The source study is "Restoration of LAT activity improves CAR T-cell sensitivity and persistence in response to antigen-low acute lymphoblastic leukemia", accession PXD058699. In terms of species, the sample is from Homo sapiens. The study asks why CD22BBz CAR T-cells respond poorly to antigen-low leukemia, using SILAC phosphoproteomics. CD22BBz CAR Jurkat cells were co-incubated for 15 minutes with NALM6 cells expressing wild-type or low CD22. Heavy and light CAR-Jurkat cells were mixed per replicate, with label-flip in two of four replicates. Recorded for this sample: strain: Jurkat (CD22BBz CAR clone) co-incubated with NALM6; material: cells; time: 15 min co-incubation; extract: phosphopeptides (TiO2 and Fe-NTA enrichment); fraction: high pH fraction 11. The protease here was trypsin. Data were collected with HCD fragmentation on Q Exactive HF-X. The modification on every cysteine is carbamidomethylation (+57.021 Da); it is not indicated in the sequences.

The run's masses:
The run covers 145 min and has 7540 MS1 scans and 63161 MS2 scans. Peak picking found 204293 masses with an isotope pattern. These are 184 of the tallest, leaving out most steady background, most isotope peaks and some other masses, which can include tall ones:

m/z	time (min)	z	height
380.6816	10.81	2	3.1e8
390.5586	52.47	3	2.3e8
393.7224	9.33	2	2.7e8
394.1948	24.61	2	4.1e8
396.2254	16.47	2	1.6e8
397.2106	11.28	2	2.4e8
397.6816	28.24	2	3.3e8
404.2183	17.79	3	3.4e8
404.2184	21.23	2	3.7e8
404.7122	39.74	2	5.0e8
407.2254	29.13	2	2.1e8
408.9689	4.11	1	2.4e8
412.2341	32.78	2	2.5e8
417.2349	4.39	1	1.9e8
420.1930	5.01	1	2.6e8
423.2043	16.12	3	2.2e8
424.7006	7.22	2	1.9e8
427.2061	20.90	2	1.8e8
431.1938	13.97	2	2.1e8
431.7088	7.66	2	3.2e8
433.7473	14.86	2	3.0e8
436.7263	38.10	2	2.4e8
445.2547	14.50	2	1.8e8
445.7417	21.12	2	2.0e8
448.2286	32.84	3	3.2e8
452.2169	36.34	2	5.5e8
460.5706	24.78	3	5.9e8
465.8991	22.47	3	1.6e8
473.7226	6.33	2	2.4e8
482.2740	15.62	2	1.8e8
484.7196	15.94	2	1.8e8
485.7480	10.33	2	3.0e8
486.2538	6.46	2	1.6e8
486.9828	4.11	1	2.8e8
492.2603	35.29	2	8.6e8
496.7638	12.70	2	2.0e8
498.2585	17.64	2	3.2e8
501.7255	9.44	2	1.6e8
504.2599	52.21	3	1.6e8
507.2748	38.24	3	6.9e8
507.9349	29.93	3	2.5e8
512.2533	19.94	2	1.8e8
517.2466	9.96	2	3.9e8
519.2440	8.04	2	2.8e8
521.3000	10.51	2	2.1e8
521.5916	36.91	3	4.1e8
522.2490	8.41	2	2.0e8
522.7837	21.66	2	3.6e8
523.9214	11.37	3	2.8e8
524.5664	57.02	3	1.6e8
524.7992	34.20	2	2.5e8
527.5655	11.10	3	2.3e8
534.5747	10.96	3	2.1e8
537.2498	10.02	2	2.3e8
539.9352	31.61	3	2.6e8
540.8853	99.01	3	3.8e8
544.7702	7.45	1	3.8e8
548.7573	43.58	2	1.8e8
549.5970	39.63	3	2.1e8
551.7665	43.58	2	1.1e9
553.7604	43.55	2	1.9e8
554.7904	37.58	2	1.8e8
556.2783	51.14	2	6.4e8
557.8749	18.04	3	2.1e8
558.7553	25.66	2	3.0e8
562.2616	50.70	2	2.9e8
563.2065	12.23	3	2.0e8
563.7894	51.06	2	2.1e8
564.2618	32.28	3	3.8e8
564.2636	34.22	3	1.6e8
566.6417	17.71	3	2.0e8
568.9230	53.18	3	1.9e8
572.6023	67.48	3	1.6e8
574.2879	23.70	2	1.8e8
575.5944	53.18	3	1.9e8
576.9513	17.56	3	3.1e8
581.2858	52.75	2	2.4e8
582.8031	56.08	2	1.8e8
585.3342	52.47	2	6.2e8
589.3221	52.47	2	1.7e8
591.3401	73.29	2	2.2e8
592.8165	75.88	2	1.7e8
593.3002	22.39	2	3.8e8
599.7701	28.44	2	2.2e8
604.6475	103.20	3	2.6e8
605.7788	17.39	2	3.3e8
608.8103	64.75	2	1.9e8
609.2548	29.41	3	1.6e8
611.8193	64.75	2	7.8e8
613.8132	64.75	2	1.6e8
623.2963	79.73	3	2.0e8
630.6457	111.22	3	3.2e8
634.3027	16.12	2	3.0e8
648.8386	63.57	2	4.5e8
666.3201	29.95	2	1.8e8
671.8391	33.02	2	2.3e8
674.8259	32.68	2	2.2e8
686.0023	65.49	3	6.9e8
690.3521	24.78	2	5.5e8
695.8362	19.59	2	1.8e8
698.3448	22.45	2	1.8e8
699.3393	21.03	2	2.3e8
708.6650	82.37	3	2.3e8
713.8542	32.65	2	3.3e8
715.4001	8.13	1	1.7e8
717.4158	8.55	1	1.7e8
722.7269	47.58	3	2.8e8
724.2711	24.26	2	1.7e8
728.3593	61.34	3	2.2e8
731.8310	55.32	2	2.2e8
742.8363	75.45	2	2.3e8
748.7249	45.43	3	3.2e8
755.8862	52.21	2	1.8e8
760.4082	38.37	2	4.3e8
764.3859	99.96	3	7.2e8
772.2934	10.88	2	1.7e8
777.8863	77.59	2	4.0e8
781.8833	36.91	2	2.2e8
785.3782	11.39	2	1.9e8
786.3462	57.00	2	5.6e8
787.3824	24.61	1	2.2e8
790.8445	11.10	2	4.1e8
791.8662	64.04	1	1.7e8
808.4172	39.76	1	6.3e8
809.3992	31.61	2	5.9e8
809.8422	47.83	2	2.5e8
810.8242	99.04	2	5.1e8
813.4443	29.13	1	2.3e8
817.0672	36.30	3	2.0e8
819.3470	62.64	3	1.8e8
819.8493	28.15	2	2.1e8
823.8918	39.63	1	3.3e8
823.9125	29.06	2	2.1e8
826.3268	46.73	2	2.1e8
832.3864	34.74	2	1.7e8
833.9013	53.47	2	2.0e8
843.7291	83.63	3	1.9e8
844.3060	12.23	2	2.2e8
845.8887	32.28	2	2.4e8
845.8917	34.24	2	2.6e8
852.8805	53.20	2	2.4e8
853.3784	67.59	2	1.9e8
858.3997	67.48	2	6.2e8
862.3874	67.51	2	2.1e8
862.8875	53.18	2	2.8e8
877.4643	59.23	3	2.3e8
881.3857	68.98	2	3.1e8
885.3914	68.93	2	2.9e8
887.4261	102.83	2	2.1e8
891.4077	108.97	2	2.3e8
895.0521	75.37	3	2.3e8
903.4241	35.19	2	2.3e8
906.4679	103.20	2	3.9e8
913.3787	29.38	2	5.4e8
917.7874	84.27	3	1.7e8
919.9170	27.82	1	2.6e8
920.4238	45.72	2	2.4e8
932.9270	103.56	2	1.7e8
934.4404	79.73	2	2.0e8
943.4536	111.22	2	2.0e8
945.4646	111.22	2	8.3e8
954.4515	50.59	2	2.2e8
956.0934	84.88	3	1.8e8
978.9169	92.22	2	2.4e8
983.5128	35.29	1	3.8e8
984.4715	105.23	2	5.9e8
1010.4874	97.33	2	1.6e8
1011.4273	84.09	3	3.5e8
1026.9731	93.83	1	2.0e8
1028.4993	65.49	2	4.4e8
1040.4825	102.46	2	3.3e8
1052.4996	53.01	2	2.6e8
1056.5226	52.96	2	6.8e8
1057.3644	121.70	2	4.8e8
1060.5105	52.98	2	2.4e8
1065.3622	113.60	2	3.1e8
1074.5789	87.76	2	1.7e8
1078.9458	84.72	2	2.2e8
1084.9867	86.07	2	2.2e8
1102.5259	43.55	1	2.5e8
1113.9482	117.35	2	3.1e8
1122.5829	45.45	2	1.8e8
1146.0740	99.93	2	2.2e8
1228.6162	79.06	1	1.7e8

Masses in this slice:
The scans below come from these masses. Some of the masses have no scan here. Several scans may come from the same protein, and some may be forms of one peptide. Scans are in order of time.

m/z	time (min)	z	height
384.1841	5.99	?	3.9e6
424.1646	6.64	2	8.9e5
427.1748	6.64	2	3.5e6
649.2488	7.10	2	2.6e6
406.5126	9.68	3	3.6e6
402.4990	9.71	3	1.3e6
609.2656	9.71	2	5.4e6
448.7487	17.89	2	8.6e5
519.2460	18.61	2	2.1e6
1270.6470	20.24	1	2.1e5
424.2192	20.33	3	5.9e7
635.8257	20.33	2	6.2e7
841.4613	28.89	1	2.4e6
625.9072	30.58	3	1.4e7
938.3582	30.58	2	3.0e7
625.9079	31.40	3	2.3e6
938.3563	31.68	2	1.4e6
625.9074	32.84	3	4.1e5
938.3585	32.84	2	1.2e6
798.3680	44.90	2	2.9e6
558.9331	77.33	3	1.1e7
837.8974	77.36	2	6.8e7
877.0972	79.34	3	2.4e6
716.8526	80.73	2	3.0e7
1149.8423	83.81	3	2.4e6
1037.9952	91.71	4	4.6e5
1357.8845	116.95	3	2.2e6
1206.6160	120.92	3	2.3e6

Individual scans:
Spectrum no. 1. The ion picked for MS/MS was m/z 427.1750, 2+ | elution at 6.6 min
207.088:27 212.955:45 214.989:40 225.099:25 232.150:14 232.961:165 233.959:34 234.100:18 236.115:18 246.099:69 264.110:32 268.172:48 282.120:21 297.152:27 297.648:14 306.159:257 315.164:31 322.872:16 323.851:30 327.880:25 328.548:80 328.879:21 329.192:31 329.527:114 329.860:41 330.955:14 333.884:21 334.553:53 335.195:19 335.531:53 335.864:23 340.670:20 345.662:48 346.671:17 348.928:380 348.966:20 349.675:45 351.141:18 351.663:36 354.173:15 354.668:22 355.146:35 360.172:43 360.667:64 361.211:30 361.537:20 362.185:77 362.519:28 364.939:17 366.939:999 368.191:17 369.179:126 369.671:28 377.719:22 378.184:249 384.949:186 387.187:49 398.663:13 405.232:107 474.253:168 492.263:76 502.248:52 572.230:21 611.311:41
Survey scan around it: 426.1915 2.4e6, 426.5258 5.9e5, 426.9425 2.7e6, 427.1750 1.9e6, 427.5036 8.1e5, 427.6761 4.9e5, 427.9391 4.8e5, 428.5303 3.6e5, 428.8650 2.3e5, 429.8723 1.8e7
Assignment: GSHS[Phospho]HSR[Label:13C(6)], probability 0.99
Source protein: Serine/arginine-rich splicing factor 6 (SRSF6, Q13247)
Peak assignments:
y5-H3PO4 2+ 306.159
prec-H3PO4 2+ 378.184
y4-H3PO4 474.253
y3 405.232
y2 268.172
y6-H3PO4 2+ 349.675
y5-H3PO4 611.311
y5 2+ 355.146
b3-H2O 264.110
b3 282.120
y4 572.230
b4-H3PO4 351.141
y6 2+ 398.663

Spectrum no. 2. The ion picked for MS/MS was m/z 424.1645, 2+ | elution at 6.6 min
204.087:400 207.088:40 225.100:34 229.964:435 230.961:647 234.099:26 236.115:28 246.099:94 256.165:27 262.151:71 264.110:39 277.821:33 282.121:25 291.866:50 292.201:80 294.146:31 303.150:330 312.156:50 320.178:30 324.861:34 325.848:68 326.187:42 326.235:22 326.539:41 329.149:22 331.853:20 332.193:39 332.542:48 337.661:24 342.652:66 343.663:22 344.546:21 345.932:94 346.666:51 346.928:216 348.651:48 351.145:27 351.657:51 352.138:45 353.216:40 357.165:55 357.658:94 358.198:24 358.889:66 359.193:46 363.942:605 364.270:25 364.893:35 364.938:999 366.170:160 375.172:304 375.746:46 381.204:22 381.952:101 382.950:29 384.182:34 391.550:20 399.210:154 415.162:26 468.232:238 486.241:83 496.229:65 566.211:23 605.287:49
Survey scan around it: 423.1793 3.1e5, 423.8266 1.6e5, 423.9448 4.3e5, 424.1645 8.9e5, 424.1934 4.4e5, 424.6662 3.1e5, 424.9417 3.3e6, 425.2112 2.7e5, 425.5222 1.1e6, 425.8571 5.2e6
Compared with scan 1, this peptide measures about 6.02 Da lighter. The peaks in common include that scan's b3. Moved by the same mass, divided by the ion's charge: scan 1's y2 to 262.151, y3 to 399.210, y4 to 566.211, y5 2+ to 352.138.
Assignment: GSHS[Phospho]HSR, probability 0.99
Source protein: Serine/arginine-rich splicing factor 6 (SRSF6, Q13247)
Peak assignments:
y5-H3PO4 2+ 303.150
prec-H3PO4 2+ 375.172
y4-H3PO4 468.232
y3 399.210
y2 262.151
y6-H3PO4 2+ 346.666
y5-H3PO4 605.287
y5 2+ 352.138
b3-H2O 264.110
b4-H3PO4 351.145
prec-H2O 2+ 415.162
b3 282.121
y4 566.211
y3-H2O 381.204

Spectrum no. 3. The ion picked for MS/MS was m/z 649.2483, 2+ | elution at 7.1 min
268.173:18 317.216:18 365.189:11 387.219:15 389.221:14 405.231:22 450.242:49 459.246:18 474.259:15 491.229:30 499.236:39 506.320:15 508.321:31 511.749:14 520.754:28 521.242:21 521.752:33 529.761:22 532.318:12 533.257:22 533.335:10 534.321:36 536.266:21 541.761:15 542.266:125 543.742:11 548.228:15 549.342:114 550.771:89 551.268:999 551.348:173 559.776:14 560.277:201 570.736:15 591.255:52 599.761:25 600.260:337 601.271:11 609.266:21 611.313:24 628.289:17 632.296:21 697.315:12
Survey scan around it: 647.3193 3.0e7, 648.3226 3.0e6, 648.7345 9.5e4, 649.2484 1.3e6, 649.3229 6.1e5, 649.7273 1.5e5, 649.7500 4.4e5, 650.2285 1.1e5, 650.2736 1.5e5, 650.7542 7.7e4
Assignment: SDR[Label:13C(6)]GS[Phospho]HS[Phospho]HSR[Label:13C(6)], probability 0.75; alternatively S[Phospho]DR[Label:13C(6)]GSHS[Phospho]HSR[Label:13C(6)], probability 0.10
Source protein: Serine/arginine-rich splicing factor 6 (SRSF6, Q13247)
Peak assignments (top candidate):
prec-H3PO4 2+ 600.260
y8-H3PO4 2+ 499.236
b5-H3PO4 491.229
y5-H3PO4 611.313
y3 405.231
y2 268.173
b6-H3PO4 628.289
y8 2+ 548.228
y4-H3PO4 474.259
y3-H2O 387.219
b3 365.189

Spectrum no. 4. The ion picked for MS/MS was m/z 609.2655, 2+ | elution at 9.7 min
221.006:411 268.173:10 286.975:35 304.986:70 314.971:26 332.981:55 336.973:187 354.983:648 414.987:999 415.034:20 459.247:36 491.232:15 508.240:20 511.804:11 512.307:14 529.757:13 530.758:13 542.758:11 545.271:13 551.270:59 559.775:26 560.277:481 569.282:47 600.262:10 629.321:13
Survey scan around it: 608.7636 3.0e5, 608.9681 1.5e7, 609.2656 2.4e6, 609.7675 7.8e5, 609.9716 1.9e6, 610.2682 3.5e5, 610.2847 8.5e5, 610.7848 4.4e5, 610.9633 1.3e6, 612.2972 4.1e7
Assignment: SDR[Label:13C(6)]GS[Phospho]HSHSR[Label:13C(6)], probability 0.40
Source protein: Serine/arginine-rich splicing factor 6 (SRSF6, Q13247), if the peptide is right
Peak assignments:
prec-H3PO4 2+ 560.277
y8-H3PO4 2+ 459.247
y8 2+ 508.240
b5-H3PO4 491.232
y5 629.321
prec-H2O 2+ 600.262
y2 268.173

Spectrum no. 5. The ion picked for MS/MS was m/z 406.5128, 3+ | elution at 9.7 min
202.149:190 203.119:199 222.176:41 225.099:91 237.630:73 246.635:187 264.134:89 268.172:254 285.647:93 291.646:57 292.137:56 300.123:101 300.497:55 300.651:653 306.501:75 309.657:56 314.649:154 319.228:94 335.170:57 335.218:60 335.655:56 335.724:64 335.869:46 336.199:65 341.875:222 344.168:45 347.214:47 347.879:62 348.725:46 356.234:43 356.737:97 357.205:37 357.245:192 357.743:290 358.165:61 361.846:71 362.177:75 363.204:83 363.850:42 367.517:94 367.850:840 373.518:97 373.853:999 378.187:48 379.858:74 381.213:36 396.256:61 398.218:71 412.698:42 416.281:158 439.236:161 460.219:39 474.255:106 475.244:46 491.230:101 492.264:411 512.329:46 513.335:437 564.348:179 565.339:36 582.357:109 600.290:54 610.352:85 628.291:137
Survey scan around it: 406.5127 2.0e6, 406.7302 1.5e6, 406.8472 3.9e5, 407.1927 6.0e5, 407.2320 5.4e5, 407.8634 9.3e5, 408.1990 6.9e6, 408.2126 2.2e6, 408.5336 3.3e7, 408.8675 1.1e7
Assignment: SDR[Label:13C(6)]GS[Phospho]HSHSR[Label:13C(6)], probability 0.60; alternatively S[Phospho]DR[Label:13C(6)]GSHSHSR[Label:13C(6)], probability 0.10
Source protein: Serine/arginine-rich splicing factor 6 (SRSF6, Q13247), if the peptide is right
Peak assignments (top candidate):
prec-H3PO4 3+ 373.853
y4 492.264
y2 268.172
y3 2+ 203.119
y4 2+ 246.635
b6-H3PO4 2+ 314.649
b6-H3PO4 628.291
y4-H2O 474.255
b5-H3PO4 491.230
y4-H2O 2+ 237.630
b7-H3PO4 2+ 358.165
y7-H3PO4 2+ 378.187
y4-NH3 475.244

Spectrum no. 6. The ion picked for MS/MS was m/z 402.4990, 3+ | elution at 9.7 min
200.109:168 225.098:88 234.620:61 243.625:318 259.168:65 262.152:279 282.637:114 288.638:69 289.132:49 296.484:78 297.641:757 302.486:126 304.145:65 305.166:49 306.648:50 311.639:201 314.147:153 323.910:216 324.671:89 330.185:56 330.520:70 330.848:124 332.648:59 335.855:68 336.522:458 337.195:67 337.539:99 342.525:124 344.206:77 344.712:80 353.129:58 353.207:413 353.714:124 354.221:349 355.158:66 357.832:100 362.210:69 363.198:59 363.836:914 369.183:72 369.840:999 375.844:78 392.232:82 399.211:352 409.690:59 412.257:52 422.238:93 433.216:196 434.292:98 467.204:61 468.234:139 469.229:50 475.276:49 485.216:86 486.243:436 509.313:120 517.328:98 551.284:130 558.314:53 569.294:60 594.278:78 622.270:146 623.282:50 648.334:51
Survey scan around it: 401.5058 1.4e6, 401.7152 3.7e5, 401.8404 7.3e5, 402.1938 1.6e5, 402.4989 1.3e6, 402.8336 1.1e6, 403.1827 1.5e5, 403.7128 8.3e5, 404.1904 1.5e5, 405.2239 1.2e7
Assignment: SDRGS[Phospho]HSHSR, probability 0.60; alternatively S[Phospho]DRGSHSHSR, probability 0.20
Source protein: Serine/arginine-rich splicing factor 6 (SRSF6, Q13247), if the peptide is right
Peak assignments (top candidate):
prec-H3PO4 3+ 369.840
y4 486.243
y3 399.211
y4 2+ 243.625
y2 262.152
b6-H3PO4 2+ 311.639
y3 2+ 200.109
b6-H3PO4 622.270
y4-H2O 468.234
b5-H3PO4 485.216
b7-H3PO4 2+ 355.158
y4-H2O 2+ 234.620
b9-H3PO4 2+ 467.204

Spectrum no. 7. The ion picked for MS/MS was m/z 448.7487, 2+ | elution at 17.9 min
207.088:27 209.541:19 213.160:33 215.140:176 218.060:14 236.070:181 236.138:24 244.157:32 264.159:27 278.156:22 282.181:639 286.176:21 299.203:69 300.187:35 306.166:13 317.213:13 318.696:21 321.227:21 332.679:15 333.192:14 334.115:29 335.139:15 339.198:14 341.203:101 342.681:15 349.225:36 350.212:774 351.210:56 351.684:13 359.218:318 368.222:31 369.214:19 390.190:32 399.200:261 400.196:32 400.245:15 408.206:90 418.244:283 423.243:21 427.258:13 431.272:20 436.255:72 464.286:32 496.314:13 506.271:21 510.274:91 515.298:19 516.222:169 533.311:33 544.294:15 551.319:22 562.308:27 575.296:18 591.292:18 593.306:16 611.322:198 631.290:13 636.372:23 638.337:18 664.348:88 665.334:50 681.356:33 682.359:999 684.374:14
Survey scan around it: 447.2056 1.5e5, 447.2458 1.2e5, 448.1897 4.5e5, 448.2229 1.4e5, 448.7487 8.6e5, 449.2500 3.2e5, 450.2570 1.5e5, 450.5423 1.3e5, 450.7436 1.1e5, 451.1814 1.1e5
Assignment: TIATSQNR[Label:13C(6)], probability 0.98
Source protein: Prohibitin-2 (PHB2, Q99623)
Peak assignments:
y6 682.359
y5 611.322
b2 215.140
y4 510.274
y6-H2O 664.348
y6-NH3 665.334
y2-NH3 278.156
b3 286.176
y3 423.243
b4-H2O 369.214
y5-H2O 593.306
y6-H2O 2+ 332.679
y5 2+ 306.166

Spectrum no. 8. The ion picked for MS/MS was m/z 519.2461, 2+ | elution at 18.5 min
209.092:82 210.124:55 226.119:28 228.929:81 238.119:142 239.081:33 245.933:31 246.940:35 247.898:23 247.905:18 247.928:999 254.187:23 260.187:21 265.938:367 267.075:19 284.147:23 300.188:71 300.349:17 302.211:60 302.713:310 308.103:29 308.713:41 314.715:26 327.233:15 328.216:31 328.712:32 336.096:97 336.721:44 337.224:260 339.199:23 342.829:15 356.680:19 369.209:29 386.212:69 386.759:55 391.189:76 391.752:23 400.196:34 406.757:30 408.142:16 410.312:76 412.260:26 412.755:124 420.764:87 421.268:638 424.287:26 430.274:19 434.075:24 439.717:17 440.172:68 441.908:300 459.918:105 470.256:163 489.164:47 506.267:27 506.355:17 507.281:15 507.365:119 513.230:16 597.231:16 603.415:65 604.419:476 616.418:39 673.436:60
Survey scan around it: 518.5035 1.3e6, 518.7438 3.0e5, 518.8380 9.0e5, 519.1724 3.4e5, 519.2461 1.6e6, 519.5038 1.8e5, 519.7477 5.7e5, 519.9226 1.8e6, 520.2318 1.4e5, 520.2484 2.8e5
Assignment: S[Phospho]VS[Phospho]PPPK[Label:2H(4)]R[Label:13C(6)], probability 0.99
Source protein: Serine/arginine-rich splicing factor 6 (SRSF6, Q13247)
Peak assignments:
y5 604.419
y5 2+ 302.713
y6-H3PO4 2+ 337.224
prec-H3PO4 2+ 470.256
y4 507.365
b3-H3PO4 336.096
y3 410.312
y6 2+ 386.212
y6-H3PO4 673.436
y7-H3PO4 2+ 386.759
a2 239.081
int PPPK[Label:2H(4)] 424.287
b3 434.075
y4 2+ 254.187
b2 267.075
int PPK[Label:2H(4)] 327.233

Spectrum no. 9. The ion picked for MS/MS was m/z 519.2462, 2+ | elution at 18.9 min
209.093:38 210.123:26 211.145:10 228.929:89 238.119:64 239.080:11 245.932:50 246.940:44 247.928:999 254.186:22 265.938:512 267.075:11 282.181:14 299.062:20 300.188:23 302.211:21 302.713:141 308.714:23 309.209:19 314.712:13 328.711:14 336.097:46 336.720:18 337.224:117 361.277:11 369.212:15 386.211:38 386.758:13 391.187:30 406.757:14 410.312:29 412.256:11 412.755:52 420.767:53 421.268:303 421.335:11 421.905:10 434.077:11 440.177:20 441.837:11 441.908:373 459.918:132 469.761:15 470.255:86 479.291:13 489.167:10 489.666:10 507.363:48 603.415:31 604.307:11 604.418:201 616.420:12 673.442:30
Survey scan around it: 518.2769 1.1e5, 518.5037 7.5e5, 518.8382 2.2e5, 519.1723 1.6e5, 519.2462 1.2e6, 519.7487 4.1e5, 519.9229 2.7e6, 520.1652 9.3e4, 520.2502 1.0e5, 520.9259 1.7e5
The same precursor as scan 8 and at about the same time. The peaks in common include that scan's b2, b3, y3, y4, y4 2+, y5, y5 2+ and y6 2+.
Assignment: S[Phospho]VS[Phospho]PPPK[Label:2H(4)]R[Label:13C(6)], probability 0.99
Source protein: Serine/arginine-rich splicing factor 6 (SRSF6, Q13247)
Peak assignments:
y5 604.418
y5 2+ 302.713
y6-H3PO4 2+ 337.224
prec-H3PO4 2+ 470.255
y4 507.363
b3-H3PO4 336.097
y6 2+ 386.211
y6-H3PO4 673.442
y3 410.312
y4 2+ 254.186
y7-H3PO4 2+ 386.758
b2 267.075
a2 239.080
b3 434.077

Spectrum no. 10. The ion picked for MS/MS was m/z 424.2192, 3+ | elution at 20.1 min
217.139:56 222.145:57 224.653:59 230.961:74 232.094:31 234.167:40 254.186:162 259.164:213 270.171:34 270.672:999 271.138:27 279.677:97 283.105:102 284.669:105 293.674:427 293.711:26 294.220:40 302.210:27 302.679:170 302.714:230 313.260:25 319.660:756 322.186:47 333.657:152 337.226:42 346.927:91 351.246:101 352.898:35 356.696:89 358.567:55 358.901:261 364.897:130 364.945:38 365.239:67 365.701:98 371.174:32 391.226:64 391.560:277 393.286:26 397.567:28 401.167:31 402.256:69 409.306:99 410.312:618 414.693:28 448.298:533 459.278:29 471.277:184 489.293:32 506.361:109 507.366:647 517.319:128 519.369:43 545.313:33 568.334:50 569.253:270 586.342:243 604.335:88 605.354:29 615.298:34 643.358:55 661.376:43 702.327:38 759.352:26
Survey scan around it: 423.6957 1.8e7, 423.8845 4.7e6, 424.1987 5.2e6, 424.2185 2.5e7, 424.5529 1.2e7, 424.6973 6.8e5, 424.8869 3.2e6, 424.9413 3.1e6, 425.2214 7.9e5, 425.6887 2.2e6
Compared with scan 9, this peptide measures about 233.16 Da heavier. The peaks in common include that scan's y3, y4, y4 2+ and y5 2+.
Assignment: AR[Label:13C(6)]S[Phospho]VS[Phospho]PPPK[Label:2H(4)]R[Label:13C(6)], probability 0.99
Source protein: Serine/arginine-rich splicing factor 6 (SRSF6, Q13247)
Peak assignments:
y4 507.366
y3 410.312
prec-H3PO4 3+ 391.560
b5-H3PO4 569.253
y5 2+ 302.714
y4 2+ 254.186
b6-H3PO4 2+ 333.657
b4-H3PO4 402.256
b2-NH3 217.139
y6-H3PO4 2+ 337.226
b2 234.167
b3 401.167
y3-NH3 393.286
y2 313.260

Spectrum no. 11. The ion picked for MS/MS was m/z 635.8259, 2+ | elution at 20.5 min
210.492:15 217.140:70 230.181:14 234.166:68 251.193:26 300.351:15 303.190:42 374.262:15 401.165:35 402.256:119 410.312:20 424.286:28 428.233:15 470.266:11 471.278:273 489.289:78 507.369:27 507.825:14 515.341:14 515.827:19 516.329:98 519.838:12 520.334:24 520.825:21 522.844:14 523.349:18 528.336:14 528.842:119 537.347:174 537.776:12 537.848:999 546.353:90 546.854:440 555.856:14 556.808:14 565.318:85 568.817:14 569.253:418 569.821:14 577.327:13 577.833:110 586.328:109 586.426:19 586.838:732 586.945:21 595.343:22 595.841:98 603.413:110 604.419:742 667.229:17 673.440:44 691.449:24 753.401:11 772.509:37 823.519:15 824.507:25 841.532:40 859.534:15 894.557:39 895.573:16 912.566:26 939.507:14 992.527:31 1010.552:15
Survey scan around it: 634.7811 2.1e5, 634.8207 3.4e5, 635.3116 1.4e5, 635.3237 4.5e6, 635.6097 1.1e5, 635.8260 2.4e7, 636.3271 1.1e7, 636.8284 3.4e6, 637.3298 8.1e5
Same neutral mass as scan 10, at another charge and at about the same time. Shared peaks include scan 10's b2, b3, y3 and y4.
Assignment: AR[Label:13C(6)]S[Phospho]VS[Phospho]PPPK[Label:2H(4)]R[Label:13C(6)], probability 0.99
Source protein: Serine/arginine-rich splicing factor 6 (SRSF6, Q13247)
Peak assignments:
y5 604.419
prec-H3PO4 2+ 586.838
b5-H3PO4 569.253
b4-H3PO4 402.256
b2-NH3 217.140
b2 234.166
y6-H3PO4 673.440
b3-H3PO4 303.190
y7-H3PO4 772.509
b3 401.165
b9-H3PO4 992.527
int PPPK[Label:2H(4)] 424.286
y4 507.369
y3 410.312
b5 667.229
int PK[Label:2H(4)] 230.181
y8-H3PO4 939.507
y6-H2O 753.401

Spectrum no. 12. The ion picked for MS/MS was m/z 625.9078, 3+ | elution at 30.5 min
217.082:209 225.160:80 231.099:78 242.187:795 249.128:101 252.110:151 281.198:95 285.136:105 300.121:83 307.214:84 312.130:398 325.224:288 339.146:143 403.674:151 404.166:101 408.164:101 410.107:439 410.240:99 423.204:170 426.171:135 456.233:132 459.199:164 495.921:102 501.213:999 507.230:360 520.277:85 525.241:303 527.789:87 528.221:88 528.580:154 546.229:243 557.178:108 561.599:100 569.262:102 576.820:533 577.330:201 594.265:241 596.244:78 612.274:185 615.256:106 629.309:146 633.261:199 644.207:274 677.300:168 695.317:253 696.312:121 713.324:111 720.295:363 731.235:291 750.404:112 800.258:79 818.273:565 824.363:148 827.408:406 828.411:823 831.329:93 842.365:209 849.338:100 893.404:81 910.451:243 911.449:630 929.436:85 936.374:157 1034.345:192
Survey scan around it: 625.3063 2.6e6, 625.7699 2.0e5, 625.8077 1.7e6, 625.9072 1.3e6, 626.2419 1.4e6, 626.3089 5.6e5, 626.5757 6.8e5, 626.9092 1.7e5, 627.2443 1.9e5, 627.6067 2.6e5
Assignment: GGHSSVSTESESSSFHSS[Phospho], probability 0.95
Source protein: C-X-C chemokine receptor type 4 (CXCR4, P61073)
Peak assignments:
y7 818.273
y3 410.107
y3-H3PO4 312.130
y7-H3PO4 720.295
b6-H2O 507.230
b6 525.241
y6 731.235
y5 644.207
b8-H2O 695.317
y5-H3PO4 546.229
b7-H2O 594.265
int ES 217.082
b9 842.365
y6-H3PO4 633.261
y9 1034.345
b7 612.274
y4-H3PO4 459.199
y9-H3PO4 936.374
b3 252.110
b9-H2O 824.363
b4 339.146
b5 426.171
b8 713.324
y4 557.178
int FH 285.136
b5-H2O 408.164
y8-H3PO4 849.338
y7-H2O 800.258
int TE 231.099

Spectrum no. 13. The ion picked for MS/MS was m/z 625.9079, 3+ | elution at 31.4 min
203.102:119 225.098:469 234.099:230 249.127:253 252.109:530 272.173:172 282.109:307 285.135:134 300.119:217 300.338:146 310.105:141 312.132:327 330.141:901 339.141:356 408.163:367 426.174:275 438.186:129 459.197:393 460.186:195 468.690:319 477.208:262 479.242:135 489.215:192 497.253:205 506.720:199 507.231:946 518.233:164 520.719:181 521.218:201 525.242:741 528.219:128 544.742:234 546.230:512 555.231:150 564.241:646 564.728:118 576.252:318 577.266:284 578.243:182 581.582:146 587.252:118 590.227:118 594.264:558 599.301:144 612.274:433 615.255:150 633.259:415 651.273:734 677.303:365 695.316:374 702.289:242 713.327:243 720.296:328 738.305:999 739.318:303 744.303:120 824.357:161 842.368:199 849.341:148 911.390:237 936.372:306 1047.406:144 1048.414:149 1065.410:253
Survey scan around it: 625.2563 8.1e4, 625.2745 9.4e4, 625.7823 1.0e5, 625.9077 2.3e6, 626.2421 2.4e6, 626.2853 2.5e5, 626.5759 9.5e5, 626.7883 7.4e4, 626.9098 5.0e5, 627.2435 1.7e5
Same precursor as scan 12. A modification may sit on another residue here, which would move the fragments between the two sites. Recurring here: scan 12's b3, b4, b5, b6, b7, b8 and b9.
Assignment: GGHSSVSTES[Phospho]ESSSFHSS, probability 0.95
Source protein: C-X-C chemokine receptor type 4 (CXCR4, P61073)
Peak assignments:
y7 738.305
b6-H2O 507.231
y3 330.141
b6 525.242
y6 651.273
y5 564.241
b7-H2O 594.264
b3 252.109
y5-H2O 546.230
int HS 225.098
b7 612.274
y6-H2O 633.259
y4-H2O 459.197
b8-H2O 695.316
b5-H2O 408.163
b4 339.141
y7-H2O 720.296
y3-H2O 312.132
y9-H3PO4 2+ 468.690
y9-H3PO4 936.372
b5 426.174
y4 477.208
y10-H3PO4 1065.410
b8 713.327
b10-H3PO4 911.390
b3-H2O 234.099
b11-H3PO4 2+ isotope 521.218
b9 842.368
b11-H3PO4 2+ 520.719
b9-H2O 824.357
y8-H2O 849.341
int FH 285.135

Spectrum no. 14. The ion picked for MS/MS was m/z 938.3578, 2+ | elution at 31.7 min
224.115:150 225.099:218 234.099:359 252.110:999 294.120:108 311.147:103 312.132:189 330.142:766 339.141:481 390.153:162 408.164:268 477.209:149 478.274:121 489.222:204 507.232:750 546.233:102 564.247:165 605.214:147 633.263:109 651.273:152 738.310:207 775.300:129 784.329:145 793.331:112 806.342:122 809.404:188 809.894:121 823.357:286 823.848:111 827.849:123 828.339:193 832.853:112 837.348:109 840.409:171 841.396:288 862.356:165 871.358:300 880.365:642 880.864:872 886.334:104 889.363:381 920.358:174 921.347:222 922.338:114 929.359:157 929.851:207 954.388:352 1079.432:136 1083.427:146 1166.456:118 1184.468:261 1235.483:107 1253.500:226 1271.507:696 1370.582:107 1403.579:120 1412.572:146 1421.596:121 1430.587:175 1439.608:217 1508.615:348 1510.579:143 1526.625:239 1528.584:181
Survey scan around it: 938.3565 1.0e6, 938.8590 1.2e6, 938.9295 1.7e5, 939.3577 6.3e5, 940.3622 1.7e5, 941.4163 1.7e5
The same neutral mass as scan 13, in a different charge state and at about the same time. A modification may sit on another residue here, which would move the fragments between the two sites. Recurring here: scan 13's b3, b4, y3, y4, y5, y6 and y7.
Assignment: GGHSS[Phospho]VSTESESSSFHSS, probability 0.95
Source protein: C-X-C chemokine receptor type 4 (CXCR4, P61073)
Peak assignments:
b3 252.110
y3 330.142
b6-H3PO4 507.232
y12 1271.507
b4 339.141
prec-H3PO4 2+ 889.363
b3-H2O 234.099
y9 954.388
b5-H3PO4 408.164
y11 1184.468
y15-H3PO4 1526.625
y12-H2O 1253.500
int HS 225.099
y14-H3PO4 1439.608
y7 738.310
prec-NH3 2+ 929.851
y3-H2O 312.132
b15-H2O 1528.584
y5 564.247
prec-H2O 2+ 929.359
y6 651.273
a3 224.115
y4 477.209
b6 605.214
y10 1083.427
y11-H2O 1166.456
b9 922.338
b16-H3PO4 2+ 793.331
y6-H2O 633.263
y13 1370.582
a4 311.147
y5-H2O 546.233

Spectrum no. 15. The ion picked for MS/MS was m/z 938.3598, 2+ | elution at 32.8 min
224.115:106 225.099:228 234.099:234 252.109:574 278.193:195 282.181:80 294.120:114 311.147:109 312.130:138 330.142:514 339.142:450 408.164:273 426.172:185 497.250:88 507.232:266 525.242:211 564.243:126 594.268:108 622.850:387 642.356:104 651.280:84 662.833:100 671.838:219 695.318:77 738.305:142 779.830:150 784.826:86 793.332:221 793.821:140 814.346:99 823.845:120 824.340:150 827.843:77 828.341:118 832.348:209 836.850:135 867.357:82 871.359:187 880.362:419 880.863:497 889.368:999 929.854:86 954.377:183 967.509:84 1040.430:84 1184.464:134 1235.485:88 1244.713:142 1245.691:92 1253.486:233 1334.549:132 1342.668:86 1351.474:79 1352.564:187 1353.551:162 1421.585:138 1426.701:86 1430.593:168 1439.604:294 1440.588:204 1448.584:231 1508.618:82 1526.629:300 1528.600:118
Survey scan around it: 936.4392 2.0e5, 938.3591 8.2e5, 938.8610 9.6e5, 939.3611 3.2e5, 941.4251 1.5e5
Same neutral mass as scan 13, at another charge. A modification may sit on another residue here, which would move the fragments between the two sites. Recurring here: scan 13's b3, b4, b5, b6, y3, y5, y6 and y7.
Assignment: GGHSSVS[Phospho]TESESSSFHSS, probability 0.95; alternatively GGHSSVST[Phospho]ESESSSFHSS, probability 0.05
Source protein: C-X-C chemokine receptor type 4 (CXCR4, P61073)
Peak assignments (top candidate):
prec-H3PO4 2+ 889.368
b3 252.109
y3 330.142
b4 339.142
y15-H3PO4 1526.629
y14-H3PO4 1439.604
b5-H2O 408.164
b6-H2O 507.232
b3-H2O 234.099
y12-H3PO4 1253.486
b15-H3PO4 1448.584
int HS 225.099
b16-H3PO4 2+ 793.332
b6 525.242
y16-H3PO4 2+ 832.348
y13-H3PO4 1352.564
b5 426.172
y9 954.377
b9-H3PO4 824.340
y7 738.305
y3-H2O 312.130
b17-H3PO4 2+ 836.850
y11 1184.464
y5 564.243
a4 311.147
b7-H3PO4 594.268
a3 224.115
a6 497.250
prec-NH3 2+ 929.854
y6 651.280
b11-H3PO4 1040.430
y8 867.357
y12 1351.474
b8-H3PO4 695.318

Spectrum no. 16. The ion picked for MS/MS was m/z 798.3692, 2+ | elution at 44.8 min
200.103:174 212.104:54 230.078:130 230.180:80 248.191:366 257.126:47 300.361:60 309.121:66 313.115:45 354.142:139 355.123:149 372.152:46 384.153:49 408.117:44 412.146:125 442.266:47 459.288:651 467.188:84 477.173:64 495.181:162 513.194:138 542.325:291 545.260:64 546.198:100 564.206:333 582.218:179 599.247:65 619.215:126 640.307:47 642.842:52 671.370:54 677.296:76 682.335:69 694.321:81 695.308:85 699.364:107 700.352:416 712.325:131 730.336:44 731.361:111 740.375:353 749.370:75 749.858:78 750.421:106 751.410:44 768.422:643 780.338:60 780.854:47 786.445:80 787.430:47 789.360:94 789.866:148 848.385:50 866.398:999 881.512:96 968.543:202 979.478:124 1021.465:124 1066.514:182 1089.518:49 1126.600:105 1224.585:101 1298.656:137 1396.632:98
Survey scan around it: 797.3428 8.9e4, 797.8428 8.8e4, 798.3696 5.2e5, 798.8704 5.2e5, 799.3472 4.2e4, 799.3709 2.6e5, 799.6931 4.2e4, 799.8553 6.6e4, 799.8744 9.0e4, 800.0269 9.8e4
Assignment: QAGDGTSLPET[Phospho]PNPK[Label:2H(4)], probability 0.99
Source protein: Delphilin (GRID2IP, A4D2P6)
Peak assignments:
y7 866.398
y4 459.288
y7-H3PO4 768.422
y2 248.191
y5-H3PO4 542.325
y9-H3PO4 968.543
y9 1066.514
b2 200.103
b4-NH3 355.123
prec-H2O 2+ isotope 789.866
b4-H2O 354.142
b6-NH3 513.194
y13-H3PO4 1298.656
b8-H2O 712.325
int GDG 230.078
int PET[Phospho]PN 619.215
b5-NH3 412.146
y8 979.478
y11-H3PO4 1126.600
y11 1224.585
y13 1396.632
y8-H3PO4 881.512
prec-H2O 2+ 789.360
y2-H2O 230.180
b7-H2O 599.247
int PN 212.104
y6-H3PO4 671.370
y7-H2O 848.385
y5 640.307
b3 257.126
b4 372.152
int PET[Phospho] 408.117
b8 730.336

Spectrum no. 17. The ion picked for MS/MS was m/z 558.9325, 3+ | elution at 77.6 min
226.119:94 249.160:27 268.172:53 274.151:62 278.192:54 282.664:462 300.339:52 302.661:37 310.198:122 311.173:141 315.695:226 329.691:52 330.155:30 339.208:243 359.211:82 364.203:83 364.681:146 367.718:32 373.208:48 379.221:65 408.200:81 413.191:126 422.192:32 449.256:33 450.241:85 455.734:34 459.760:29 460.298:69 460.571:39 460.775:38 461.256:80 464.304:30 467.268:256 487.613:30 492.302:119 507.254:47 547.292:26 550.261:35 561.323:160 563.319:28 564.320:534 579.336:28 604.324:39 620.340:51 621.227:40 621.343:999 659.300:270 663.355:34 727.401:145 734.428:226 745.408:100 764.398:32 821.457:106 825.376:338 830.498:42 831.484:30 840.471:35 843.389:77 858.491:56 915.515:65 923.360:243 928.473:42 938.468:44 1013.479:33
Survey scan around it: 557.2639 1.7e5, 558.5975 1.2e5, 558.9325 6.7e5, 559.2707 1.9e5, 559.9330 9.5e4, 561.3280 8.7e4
Assignment: R[Label:13C(6)]FS[Phospho]LS[Phospho]PSLGPQASR[Label:13C(6)], probability 0.99
Source protein: Protein FAM53C (FAM53C, Q9NYF3)
Peak assignments:
y6 621.343
y5 564.320
y5 2+ 282.664
b5-H3PO4 659.300
y4 467.268
b7-H2O 923.360
y3 339.208
y7 734.428
y6 2+ 311.173
b2 310.198
b4-H3PO4 492.302
y8 821.457
int PQ 226.119
y4-NH3 450.241
b7-H3PO4 843.389
b3-H3PO4 379.221
y5-NH3 2+ 274.151
y2 268.172
b9-H3PO4 2+ 507.254
y6-NH3 2+ 302.661
y4-H2O 449.256
y7 2+ 367.718
b5-H3PO4 2+ 330.155
y9 2+ 459.760
y5-NH3 547.292

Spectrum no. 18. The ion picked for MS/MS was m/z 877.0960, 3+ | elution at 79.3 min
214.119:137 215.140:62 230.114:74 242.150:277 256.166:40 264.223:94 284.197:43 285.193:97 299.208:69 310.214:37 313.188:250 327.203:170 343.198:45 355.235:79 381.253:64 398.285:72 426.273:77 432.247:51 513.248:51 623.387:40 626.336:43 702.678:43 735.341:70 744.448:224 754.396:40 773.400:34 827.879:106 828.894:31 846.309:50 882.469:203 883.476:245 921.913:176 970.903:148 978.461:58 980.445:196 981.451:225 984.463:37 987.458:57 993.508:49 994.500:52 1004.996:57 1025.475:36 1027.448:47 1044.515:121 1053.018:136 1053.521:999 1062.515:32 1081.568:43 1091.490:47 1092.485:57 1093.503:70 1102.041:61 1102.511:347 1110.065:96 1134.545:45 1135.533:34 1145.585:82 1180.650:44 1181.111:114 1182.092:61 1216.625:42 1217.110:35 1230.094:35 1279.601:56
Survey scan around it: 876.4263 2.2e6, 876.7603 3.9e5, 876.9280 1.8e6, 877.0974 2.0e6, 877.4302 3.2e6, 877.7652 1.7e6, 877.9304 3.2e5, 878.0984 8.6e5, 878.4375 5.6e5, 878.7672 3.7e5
Assignment: VAAALPGMESTQDR[Label:13C(6)]S[Phospho]R[Label:13C(6)]EDMIDIK[Label:2H(4)], probability 0.45; alternatively VAAALPGMES[Phospho]TQDR[Label:13C(6)]SR[Label:13C(6)]EDMIDIK[Label:2H(4)], probability 0.30; alternatively VAAALPGMEST[Phospho]QDR[Label:13C(6)]SR[Label:13C(6)]EDMIDIK[Label:2H(4)], probability 0.15
Source protein: Ras-related protein Rab-6A (RAB6A, P20340)
Peak assignments (top candidate):
y18-H3PO4 2+ 1053.521
y18 2+ 1102.511
b3 242.150
b4 313.188
int AAAL 327.203
int AAA 214.119
y21-H3PO4 2+ 1181.111
a4 285.193
y19-H3PO4 2+ 1110.065
y2 264.223
y20-H3PO4 2+ 1145.585
b5 426.273
y18-H2O 2+ 1093.503
y17-H3PO4 2+ 1004.996
b21-H3PO4 2+ 1134.545
y22-H3PO4 2+ 1216.625
int AAL 256.166
y16 2+ 1025.475
y21 2+ 1230.094

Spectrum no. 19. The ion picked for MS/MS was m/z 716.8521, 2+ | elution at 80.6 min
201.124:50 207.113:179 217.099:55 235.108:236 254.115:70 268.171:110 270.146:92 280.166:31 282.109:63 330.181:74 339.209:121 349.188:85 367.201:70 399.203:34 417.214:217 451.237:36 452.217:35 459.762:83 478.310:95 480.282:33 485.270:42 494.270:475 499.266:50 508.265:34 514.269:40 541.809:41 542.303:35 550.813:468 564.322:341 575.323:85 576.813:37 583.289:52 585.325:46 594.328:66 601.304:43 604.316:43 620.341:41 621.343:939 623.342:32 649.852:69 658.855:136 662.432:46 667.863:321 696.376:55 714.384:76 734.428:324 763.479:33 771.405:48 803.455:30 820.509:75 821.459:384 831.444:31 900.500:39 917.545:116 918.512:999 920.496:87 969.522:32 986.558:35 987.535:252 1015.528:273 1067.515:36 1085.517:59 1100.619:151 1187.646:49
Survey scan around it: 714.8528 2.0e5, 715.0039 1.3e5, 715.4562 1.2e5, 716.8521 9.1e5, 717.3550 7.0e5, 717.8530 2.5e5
Compared with scan 17, the neutral mass is about 242.09 Da lighter. The peaks in common include scan 17's y2, y3, y5, y6, y7, y8 and y9 2+.
Assignment: FSLS[Phospho]PSLGPQASR[Label:13C(6)], probability 0.99
Source protein: Protein FAM53C (FAM53C, Q9NYF3)
Peak assignments:
y9 918.512
y6 621.343
y10-H3PO4 2+ 494.270
y11-H3PO4 2+ 550.813
y8 821.459
y5 564.322
y7 734.428
prec-H3PO4 2+ 667.863
y10-H3PO4 987.535
b2 235.108
b4-H3PO4 417.214
a2 207.113
y11-H3PO4 1100.619
y3 339.209
y2 268.171
y9 2+ 459.762
b7-H3PO4 714.384
b3-H2O 330.181
y12-H3PO4 2+ 594.328
y10 1085.517
b2-H2O 217.099
int SL 201.124
y12-H3PO4 1187.646
b8-H3PO4 771.405
b6-H3PO4 601.304
y6-NH3 604.316
b5-H3PO4 514.269
y9-H2O 900.500
y8-H2O 803.455

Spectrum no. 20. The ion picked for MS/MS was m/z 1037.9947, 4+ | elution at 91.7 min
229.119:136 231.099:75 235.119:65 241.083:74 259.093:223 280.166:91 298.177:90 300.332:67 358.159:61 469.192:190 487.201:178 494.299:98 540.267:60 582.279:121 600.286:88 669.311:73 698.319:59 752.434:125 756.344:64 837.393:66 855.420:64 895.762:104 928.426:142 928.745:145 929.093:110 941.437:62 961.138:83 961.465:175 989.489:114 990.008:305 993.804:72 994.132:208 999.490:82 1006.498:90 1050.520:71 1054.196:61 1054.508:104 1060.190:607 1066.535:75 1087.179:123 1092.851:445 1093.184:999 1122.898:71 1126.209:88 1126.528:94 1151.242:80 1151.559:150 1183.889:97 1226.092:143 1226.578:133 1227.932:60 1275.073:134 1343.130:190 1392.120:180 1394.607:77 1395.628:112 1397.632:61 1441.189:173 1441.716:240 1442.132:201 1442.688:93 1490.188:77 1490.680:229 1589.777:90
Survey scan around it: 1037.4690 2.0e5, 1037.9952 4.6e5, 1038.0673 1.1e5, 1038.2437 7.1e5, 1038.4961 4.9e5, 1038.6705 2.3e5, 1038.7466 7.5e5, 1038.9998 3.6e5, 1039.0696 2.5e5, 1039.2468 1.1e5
Assignment: EEIDLSSVPSLPVPHPAQTQR[Label:13C(6)]PS[Phospho]SDSGCSHDSVLSGQR[Label:13C(6)], probability 0.25; alternatively EEIDLSSVPSLPVPHPAQTQR[Label:13C(6)]PSS[Phospho]DSGCSHDSVLSGQR[Label:13C(6)], probability 0.20; alternatively EEIDLSSVPSLPVPHPAQT[Phospho]QR[Label:13C(6)]PSSDSGCSHDSVLSGQR[Label:13C(6)], probability 0.15
Source protein: Nuclear factor of activated T-cells, cytoplasmic 3 (NFATC3, Q12968), if the peptide is right
Peak assignments (top candidate):
y30 3+ isotope 1093.184
y30 3+ 1092.851
y27 2+ isotope 1490.680
b2 259.093
y27 3+ isotope 994.132
b4-H2O 469.192
y25-H3PO4 2+ 1343.130
y25 2+ 1392.120
b4 487.201
b27-NH3 2+ 1441.189
y23-H3PO4 2+ 1226.092
y25 3+ 928.426
y23 2+ 1275.073
y7 752.434
b5-H2O 582.279
y13 1395.628
int PSLPV 494.299
y33 3+ 1183.889
int PSL-H2O 280.166
int PSL 298.177
y30-H3PO4 2+ 1589.777
b5 600.286
y27 2+ 1490.188
a2 231.099
b2-H2O 241.083
b6-H2O 669.311
y27 3+ 993.804
b8-H2O 855.420
b7-H2O 756.344
int EID 358.159
y13 2+ 698.319

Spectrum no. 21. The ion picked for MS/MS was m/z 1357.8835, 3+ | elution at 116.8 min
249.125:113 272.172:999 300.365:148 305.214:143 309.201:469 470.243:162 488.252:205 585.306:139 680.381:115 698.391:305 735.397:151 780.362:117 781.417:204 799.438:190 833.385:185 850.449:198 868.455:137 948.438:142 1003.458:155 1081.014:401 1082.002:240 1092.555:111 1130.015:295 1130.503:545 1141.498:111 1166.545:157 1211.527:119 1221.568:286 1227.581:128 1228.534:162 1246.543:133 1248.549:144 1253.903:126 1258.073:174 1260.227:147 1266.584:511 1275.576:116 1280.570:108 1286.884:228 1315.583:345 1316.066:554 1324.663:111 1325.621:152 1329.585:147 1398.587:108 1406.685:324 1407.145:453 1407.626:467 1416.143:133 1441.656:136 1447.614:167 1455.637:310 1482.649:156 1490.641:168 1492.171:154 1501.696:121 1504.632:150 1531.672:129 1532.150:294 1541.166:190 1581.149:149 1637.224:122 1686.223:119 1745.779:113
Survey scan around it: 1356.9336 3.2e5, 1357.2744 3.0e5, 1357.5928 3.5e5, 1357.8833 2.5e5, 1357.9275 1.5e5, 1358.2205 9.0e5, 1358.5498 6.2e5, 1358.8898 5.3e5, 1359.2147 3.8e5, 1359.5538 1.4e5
Assignment: FTLGS[Phospho]PLTS[Phospho]PGGS[Phospho]PGGCPGEETWHQQYGLGHSLS[Phospho]PR, probability 0.75; alternatively FTLGS[Phospho]PLTS[Phospho]PGGS[Phospho]PGGCPGEETWHQQYGLGHS[Phospho]LSPR, probability 0.10
Source protein: Nuclear factor of activated T-cells, cytoplasmic 3 (NFATC3, Q12968)
Peak assignments (top candidate):
y2 272.172
y23-H3PO4 2+ 1266.584
y19-H3PO4 2+ 1081.014
y23 2+ 1315.583
y27-H3PO4 2+ 1455.637
b7-H3PO4 698.391
y19 2+ 1130.015
b5-H3PO4 488.252
b8-H3PO4 799.438
y7 833.385
y10 1166.545
y9 1003.458
y7-H3PO4 735.397
y27 2+ 1504.632
b6-H3PO4 585.306
y13 2+ 780.362
y14 1745.779
b2 249.125
y12-H3PO4 1324.663

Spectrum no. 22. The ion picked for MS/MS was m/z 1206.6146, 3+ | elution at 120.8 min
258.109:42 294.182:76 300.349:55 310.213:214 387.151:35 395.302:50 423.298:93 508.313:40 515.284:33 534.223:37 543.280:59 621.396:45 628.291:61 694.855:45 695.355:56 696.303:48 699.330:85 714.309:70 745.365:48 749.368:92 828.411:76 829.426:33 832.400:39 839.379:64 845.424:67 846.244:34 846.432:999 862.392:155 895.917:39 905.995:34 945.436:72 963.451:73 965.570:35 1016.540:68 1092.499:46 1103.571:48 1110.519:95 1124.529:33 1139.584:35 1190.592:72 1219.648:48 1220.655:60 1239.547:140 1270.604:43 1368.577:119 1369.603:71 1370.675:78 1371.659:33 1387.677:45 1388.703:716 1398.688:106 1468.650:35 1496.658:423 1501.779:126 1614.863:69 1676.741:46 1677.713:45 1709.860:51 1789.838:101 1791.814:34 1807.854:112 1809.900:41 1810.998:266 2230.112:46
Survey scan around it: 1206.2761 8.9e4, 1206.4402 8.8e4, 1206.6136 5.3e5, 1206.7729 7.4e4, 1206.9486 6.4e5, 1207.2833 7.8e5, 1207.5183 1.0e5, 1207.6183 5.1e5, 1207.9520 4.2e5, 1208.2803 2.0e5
Assignment: R[Label:13C(6)]GS[Phospho]LQAYTFEEQPTLPVLLPTSSGLPPGWEEK[Label:2H(4)], probability 0.99
Source protein: E3 ubiquitin-protein ligase NEDD4 (NEDD4, P46934)
Peak assignments:
y7 846.432
y13 1388.703
b12 1496.658
y17 1810.998
int LPV 310.213
b7 862.392
b10 1239.547
y14 1501.779
b11 1368.577
b15 1807.854
b12-H3PO4 1398.688
b15-H2O 1789.838
b9 1110.519
int LPVL 423.298
y6 749.368
b6 699.330
y13-H2O 1370.675
y7-H2O 828.411
b8 963.451
b8-H2O 945.436
y11 1190.592
y15 1614.863
y9 1016.540
b14-NH3 2+ 839.379
b5 628.291
y10-H2O 2+ 543.280
y13 2+ isotope 695.355
b15-H3PO4 1709.860
y10 1103.571
int PPGWEE 696.303
b9-H2O 1092.499
b14-H2O 1676.741
b19 2230.112
b14-NH3 1677.713
y13 2+ 694.855
int PTLPVL 621.396
b11-H3PO4 1270.604
int EQ 258.109
int PTLPV 508.313
b15-NH3 2+ 895.917
int FEEQ 534.223
b3 387.151
a12 1468.650
y17 2+ 905.995
y13-NH3 1371.659

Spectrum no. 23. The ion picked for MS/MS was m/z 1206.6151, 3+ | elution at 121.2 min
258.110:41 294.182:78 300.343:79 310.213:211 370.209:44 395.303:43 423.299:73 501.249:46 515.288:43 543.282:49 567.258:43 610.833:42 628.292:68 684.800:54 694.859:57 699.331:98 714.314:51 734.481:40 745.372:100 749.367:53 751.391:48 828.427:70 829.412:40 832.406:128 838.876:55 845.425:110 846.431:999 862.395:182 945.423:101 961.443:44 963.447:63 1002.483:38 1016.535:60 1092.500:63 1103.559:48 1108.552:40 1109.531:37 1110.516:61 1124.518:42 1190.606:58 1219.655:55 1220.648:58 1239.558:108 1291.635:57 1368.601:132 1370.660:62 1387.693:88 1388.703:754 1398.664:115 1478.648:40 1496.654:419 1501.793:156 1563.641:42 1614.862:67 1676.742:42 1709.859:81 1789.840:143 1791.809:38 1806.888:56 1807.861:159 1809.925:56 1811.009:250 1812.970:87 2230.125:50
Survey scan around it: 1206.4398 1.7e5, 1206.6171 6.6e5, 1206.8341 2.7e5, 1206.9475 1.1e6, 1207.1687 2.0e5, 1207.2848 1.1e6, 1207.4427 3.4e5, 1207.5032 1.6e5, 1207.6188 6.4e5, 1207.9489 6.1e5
The same precursor as scan 22 and at about the same time. Shared peaks include scan 22's y9, y10, y11, y13, y13 2+, y14, y15 and y17.
Assignment: R[Label:13C(6)]GS[Phospho]LQAYTFEEQPTLPVLLPTSSGLPPGWEEK[Label:2H(4)], probability 0.90; alternatively R[Label:13C(6)]GSLQAY[Phospho]TFEEQPTLPVLLPTSSGLPPGWEEK[Label:2H(4)], probability 0.05
Source protein: E3 ubiquitin-protein ligase NEDD4 (NEDD4, P46934)
Peak assignments (top candidate):
y7 846.431
y13 1388.703
b12 1496.654
y17 1811.009
int LPV 310.213
b7 862.395
b15 1807.861
y14 1501.793
b15-H2O 1789.840
b11 1368.601
b12-H3PO4 1398.664
b10 1239.558
b8-H2O 945.423
b6 699.331
b15-H3PO4 1709.859
int LPVL 423.299
y7-H2O 828.427
b5 628.292
y15 1614.862
b9-H2O 1092.500
b8 963.447
b9 1110.516
y9 1016.535
y11 1190.606
y12 1291.635
y13 2+ 694.859
b16-H3PO4 1806.888
b14-H2O 2+ 838.876
b11 2+ 684.800
y6 749.367
b19 2230.125
y10-H2O 2+ 543.282
y14 2+ 751.391
y10 1103.559
int PPGWE 567.258
b14-H2O 1676.742
int EQ 258.110
b12-H2O 1478.648
y7-NH3 829.412
b17 2+ 1002.483

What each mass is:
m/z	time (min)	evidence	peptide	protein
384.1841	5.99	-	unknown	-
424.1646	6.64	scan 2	GSHS[Phospho]HSR	SRSF6
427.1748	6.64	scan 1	GSHS[Phospho]HSR[Label:13C(6)]	SRSF6
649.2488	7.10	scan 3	SDR[Label:13C(6)]GS[Phospho]HS[Phospho]HSR[Label:13C(6)] (site uncertain)	SRSF6
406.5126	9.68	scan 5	SDR[Label:13C(6)]GS[Phospho]HSHSR[Label:13C(6)] (uncertain)	SRSF6, if the peptide is right
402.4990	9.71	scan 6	SDRGS[Phospho]HSHSR (uncertain)	SRSF6, if the peptide is right
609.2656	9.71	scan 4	SDR[Label:13C(6)]GS[Phospho]HSHSR[Label:13C(6)] (only a guess)	SRSF6, if the peptide is right
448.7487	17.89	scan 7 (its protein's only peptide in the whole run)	TIATSQNR[Label:13C(6)]	PHB2 (rests on one peptide)
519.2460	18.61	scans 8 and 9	S[Phospho]VS[Phospho]PPPK[Label:2H(4)]R[Label:13C(6)]	SRSF6
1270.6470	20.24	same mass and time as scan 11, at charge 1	AR[Label:13C(6)]S[Phospho]VS[Phospho]PPPK[Label:2H(4)]R[Label:13C(6)]	SRSF6
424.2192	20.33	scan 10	AR[Label:13C(6)]S[Phospho]VS[Phospho]PPPK[Label:2H(4)]R[Label:13C(6)]	SRSF6
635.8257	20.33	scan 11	AR[Label:13C(6)]S[Phospho]VS[Phospho]PPPK[Label:2H(4)]R[Label:13C(6)]	SRSF6
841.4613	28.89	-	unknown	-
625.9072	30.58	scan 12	GGHSSVSTESESSSFHSS[Phospho]	CXCR4
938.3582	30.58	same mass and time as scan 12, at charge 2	GGHSSVSTESESSSFHSS[Phospho]	CXCR4
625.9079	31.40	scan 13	GGHSSVSTES[Phospho]ESSSFHSS	CXCR4
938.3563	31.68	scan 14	GGHSS[Phospho]VSTESESSSFHSS	CXCR4
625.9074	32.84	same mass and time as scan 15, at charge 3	GGHSSVS[Phospho]TESESSSFHSS (site uncertain)	CXCR4
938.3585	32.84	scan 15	GGHSSVS[Phospho]TESESSSFHSS (site uncertain)	CXCR4
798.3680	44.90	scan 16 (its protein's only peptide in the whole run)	QAGDGTSLPET[Phospho]PNPK[Label:2H(4)]	GRID2IP (rests on one peptide)
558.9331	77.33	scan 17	R[Label:13C(6)]FS[Phospho]LS[Phospho]PSLGPQASR[Label:13C(6)]	FAM53C
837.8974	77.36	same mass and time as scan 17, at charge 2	R[Label:13C(6)]FS[Phospho]LS[Phospho]PSLGPQASR[Label:13C(6)]	FAM53C
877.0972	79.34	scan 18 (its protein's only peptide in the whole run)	VAAALPGMESTQDR[Label:13C(6)]S[Phospho]R[Label:13C(6)]EDMIDIK[Label:2H(4)] (site uncertain)	RAB6A (rests on one peptide)
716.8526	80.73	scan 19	FSLS[Phospho]PSLGPQASR[Label:13C(6)]	FAM53C
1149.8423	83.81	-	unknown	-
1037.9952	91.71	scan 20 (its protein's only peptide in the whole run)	EEIDLSSVPSLPVPHPAQTQR[Label:13C(6)]PS[Phospho]SDSGCSHDSVLSGQR[Label:13C(6)] (only a guess)	NFATC3, if the peptide is right (rests on one peptide)
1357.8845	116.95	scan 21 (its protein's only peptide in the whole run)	FTLGS[Phospho]PLTS[Phospho]PGGS[Phospho]PGGCPGEETWHQQYGLGHSLS[Phospho]PR (site uncertain)	NFATC3 (rests on one peptide)
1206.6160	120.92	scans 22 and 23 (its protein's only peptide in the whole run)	R[Label:13C(6)]GS[Phospho]LQAYTFEEQPTLPVLLPTSSGLPPGWEEK[Label:2H(4)]	NEDD4 (rests on one peptide)

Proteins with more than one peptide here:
- Scans 1, 2, 3, 8, 9, 10 and 11: 4 peptides of Serine/arginine-rich splicing factor 6 (SRSF6, Q13247). These scans cover residues 253-262 and 312-321 of its 344 residues. Scans 4, 5 and 6 may belong here too.
- Scans 17 and 19: 2 peptides of Protein FAM53C (FAM53C, Q9NYF3). These scans cover residues 230-243 of its 392 residues.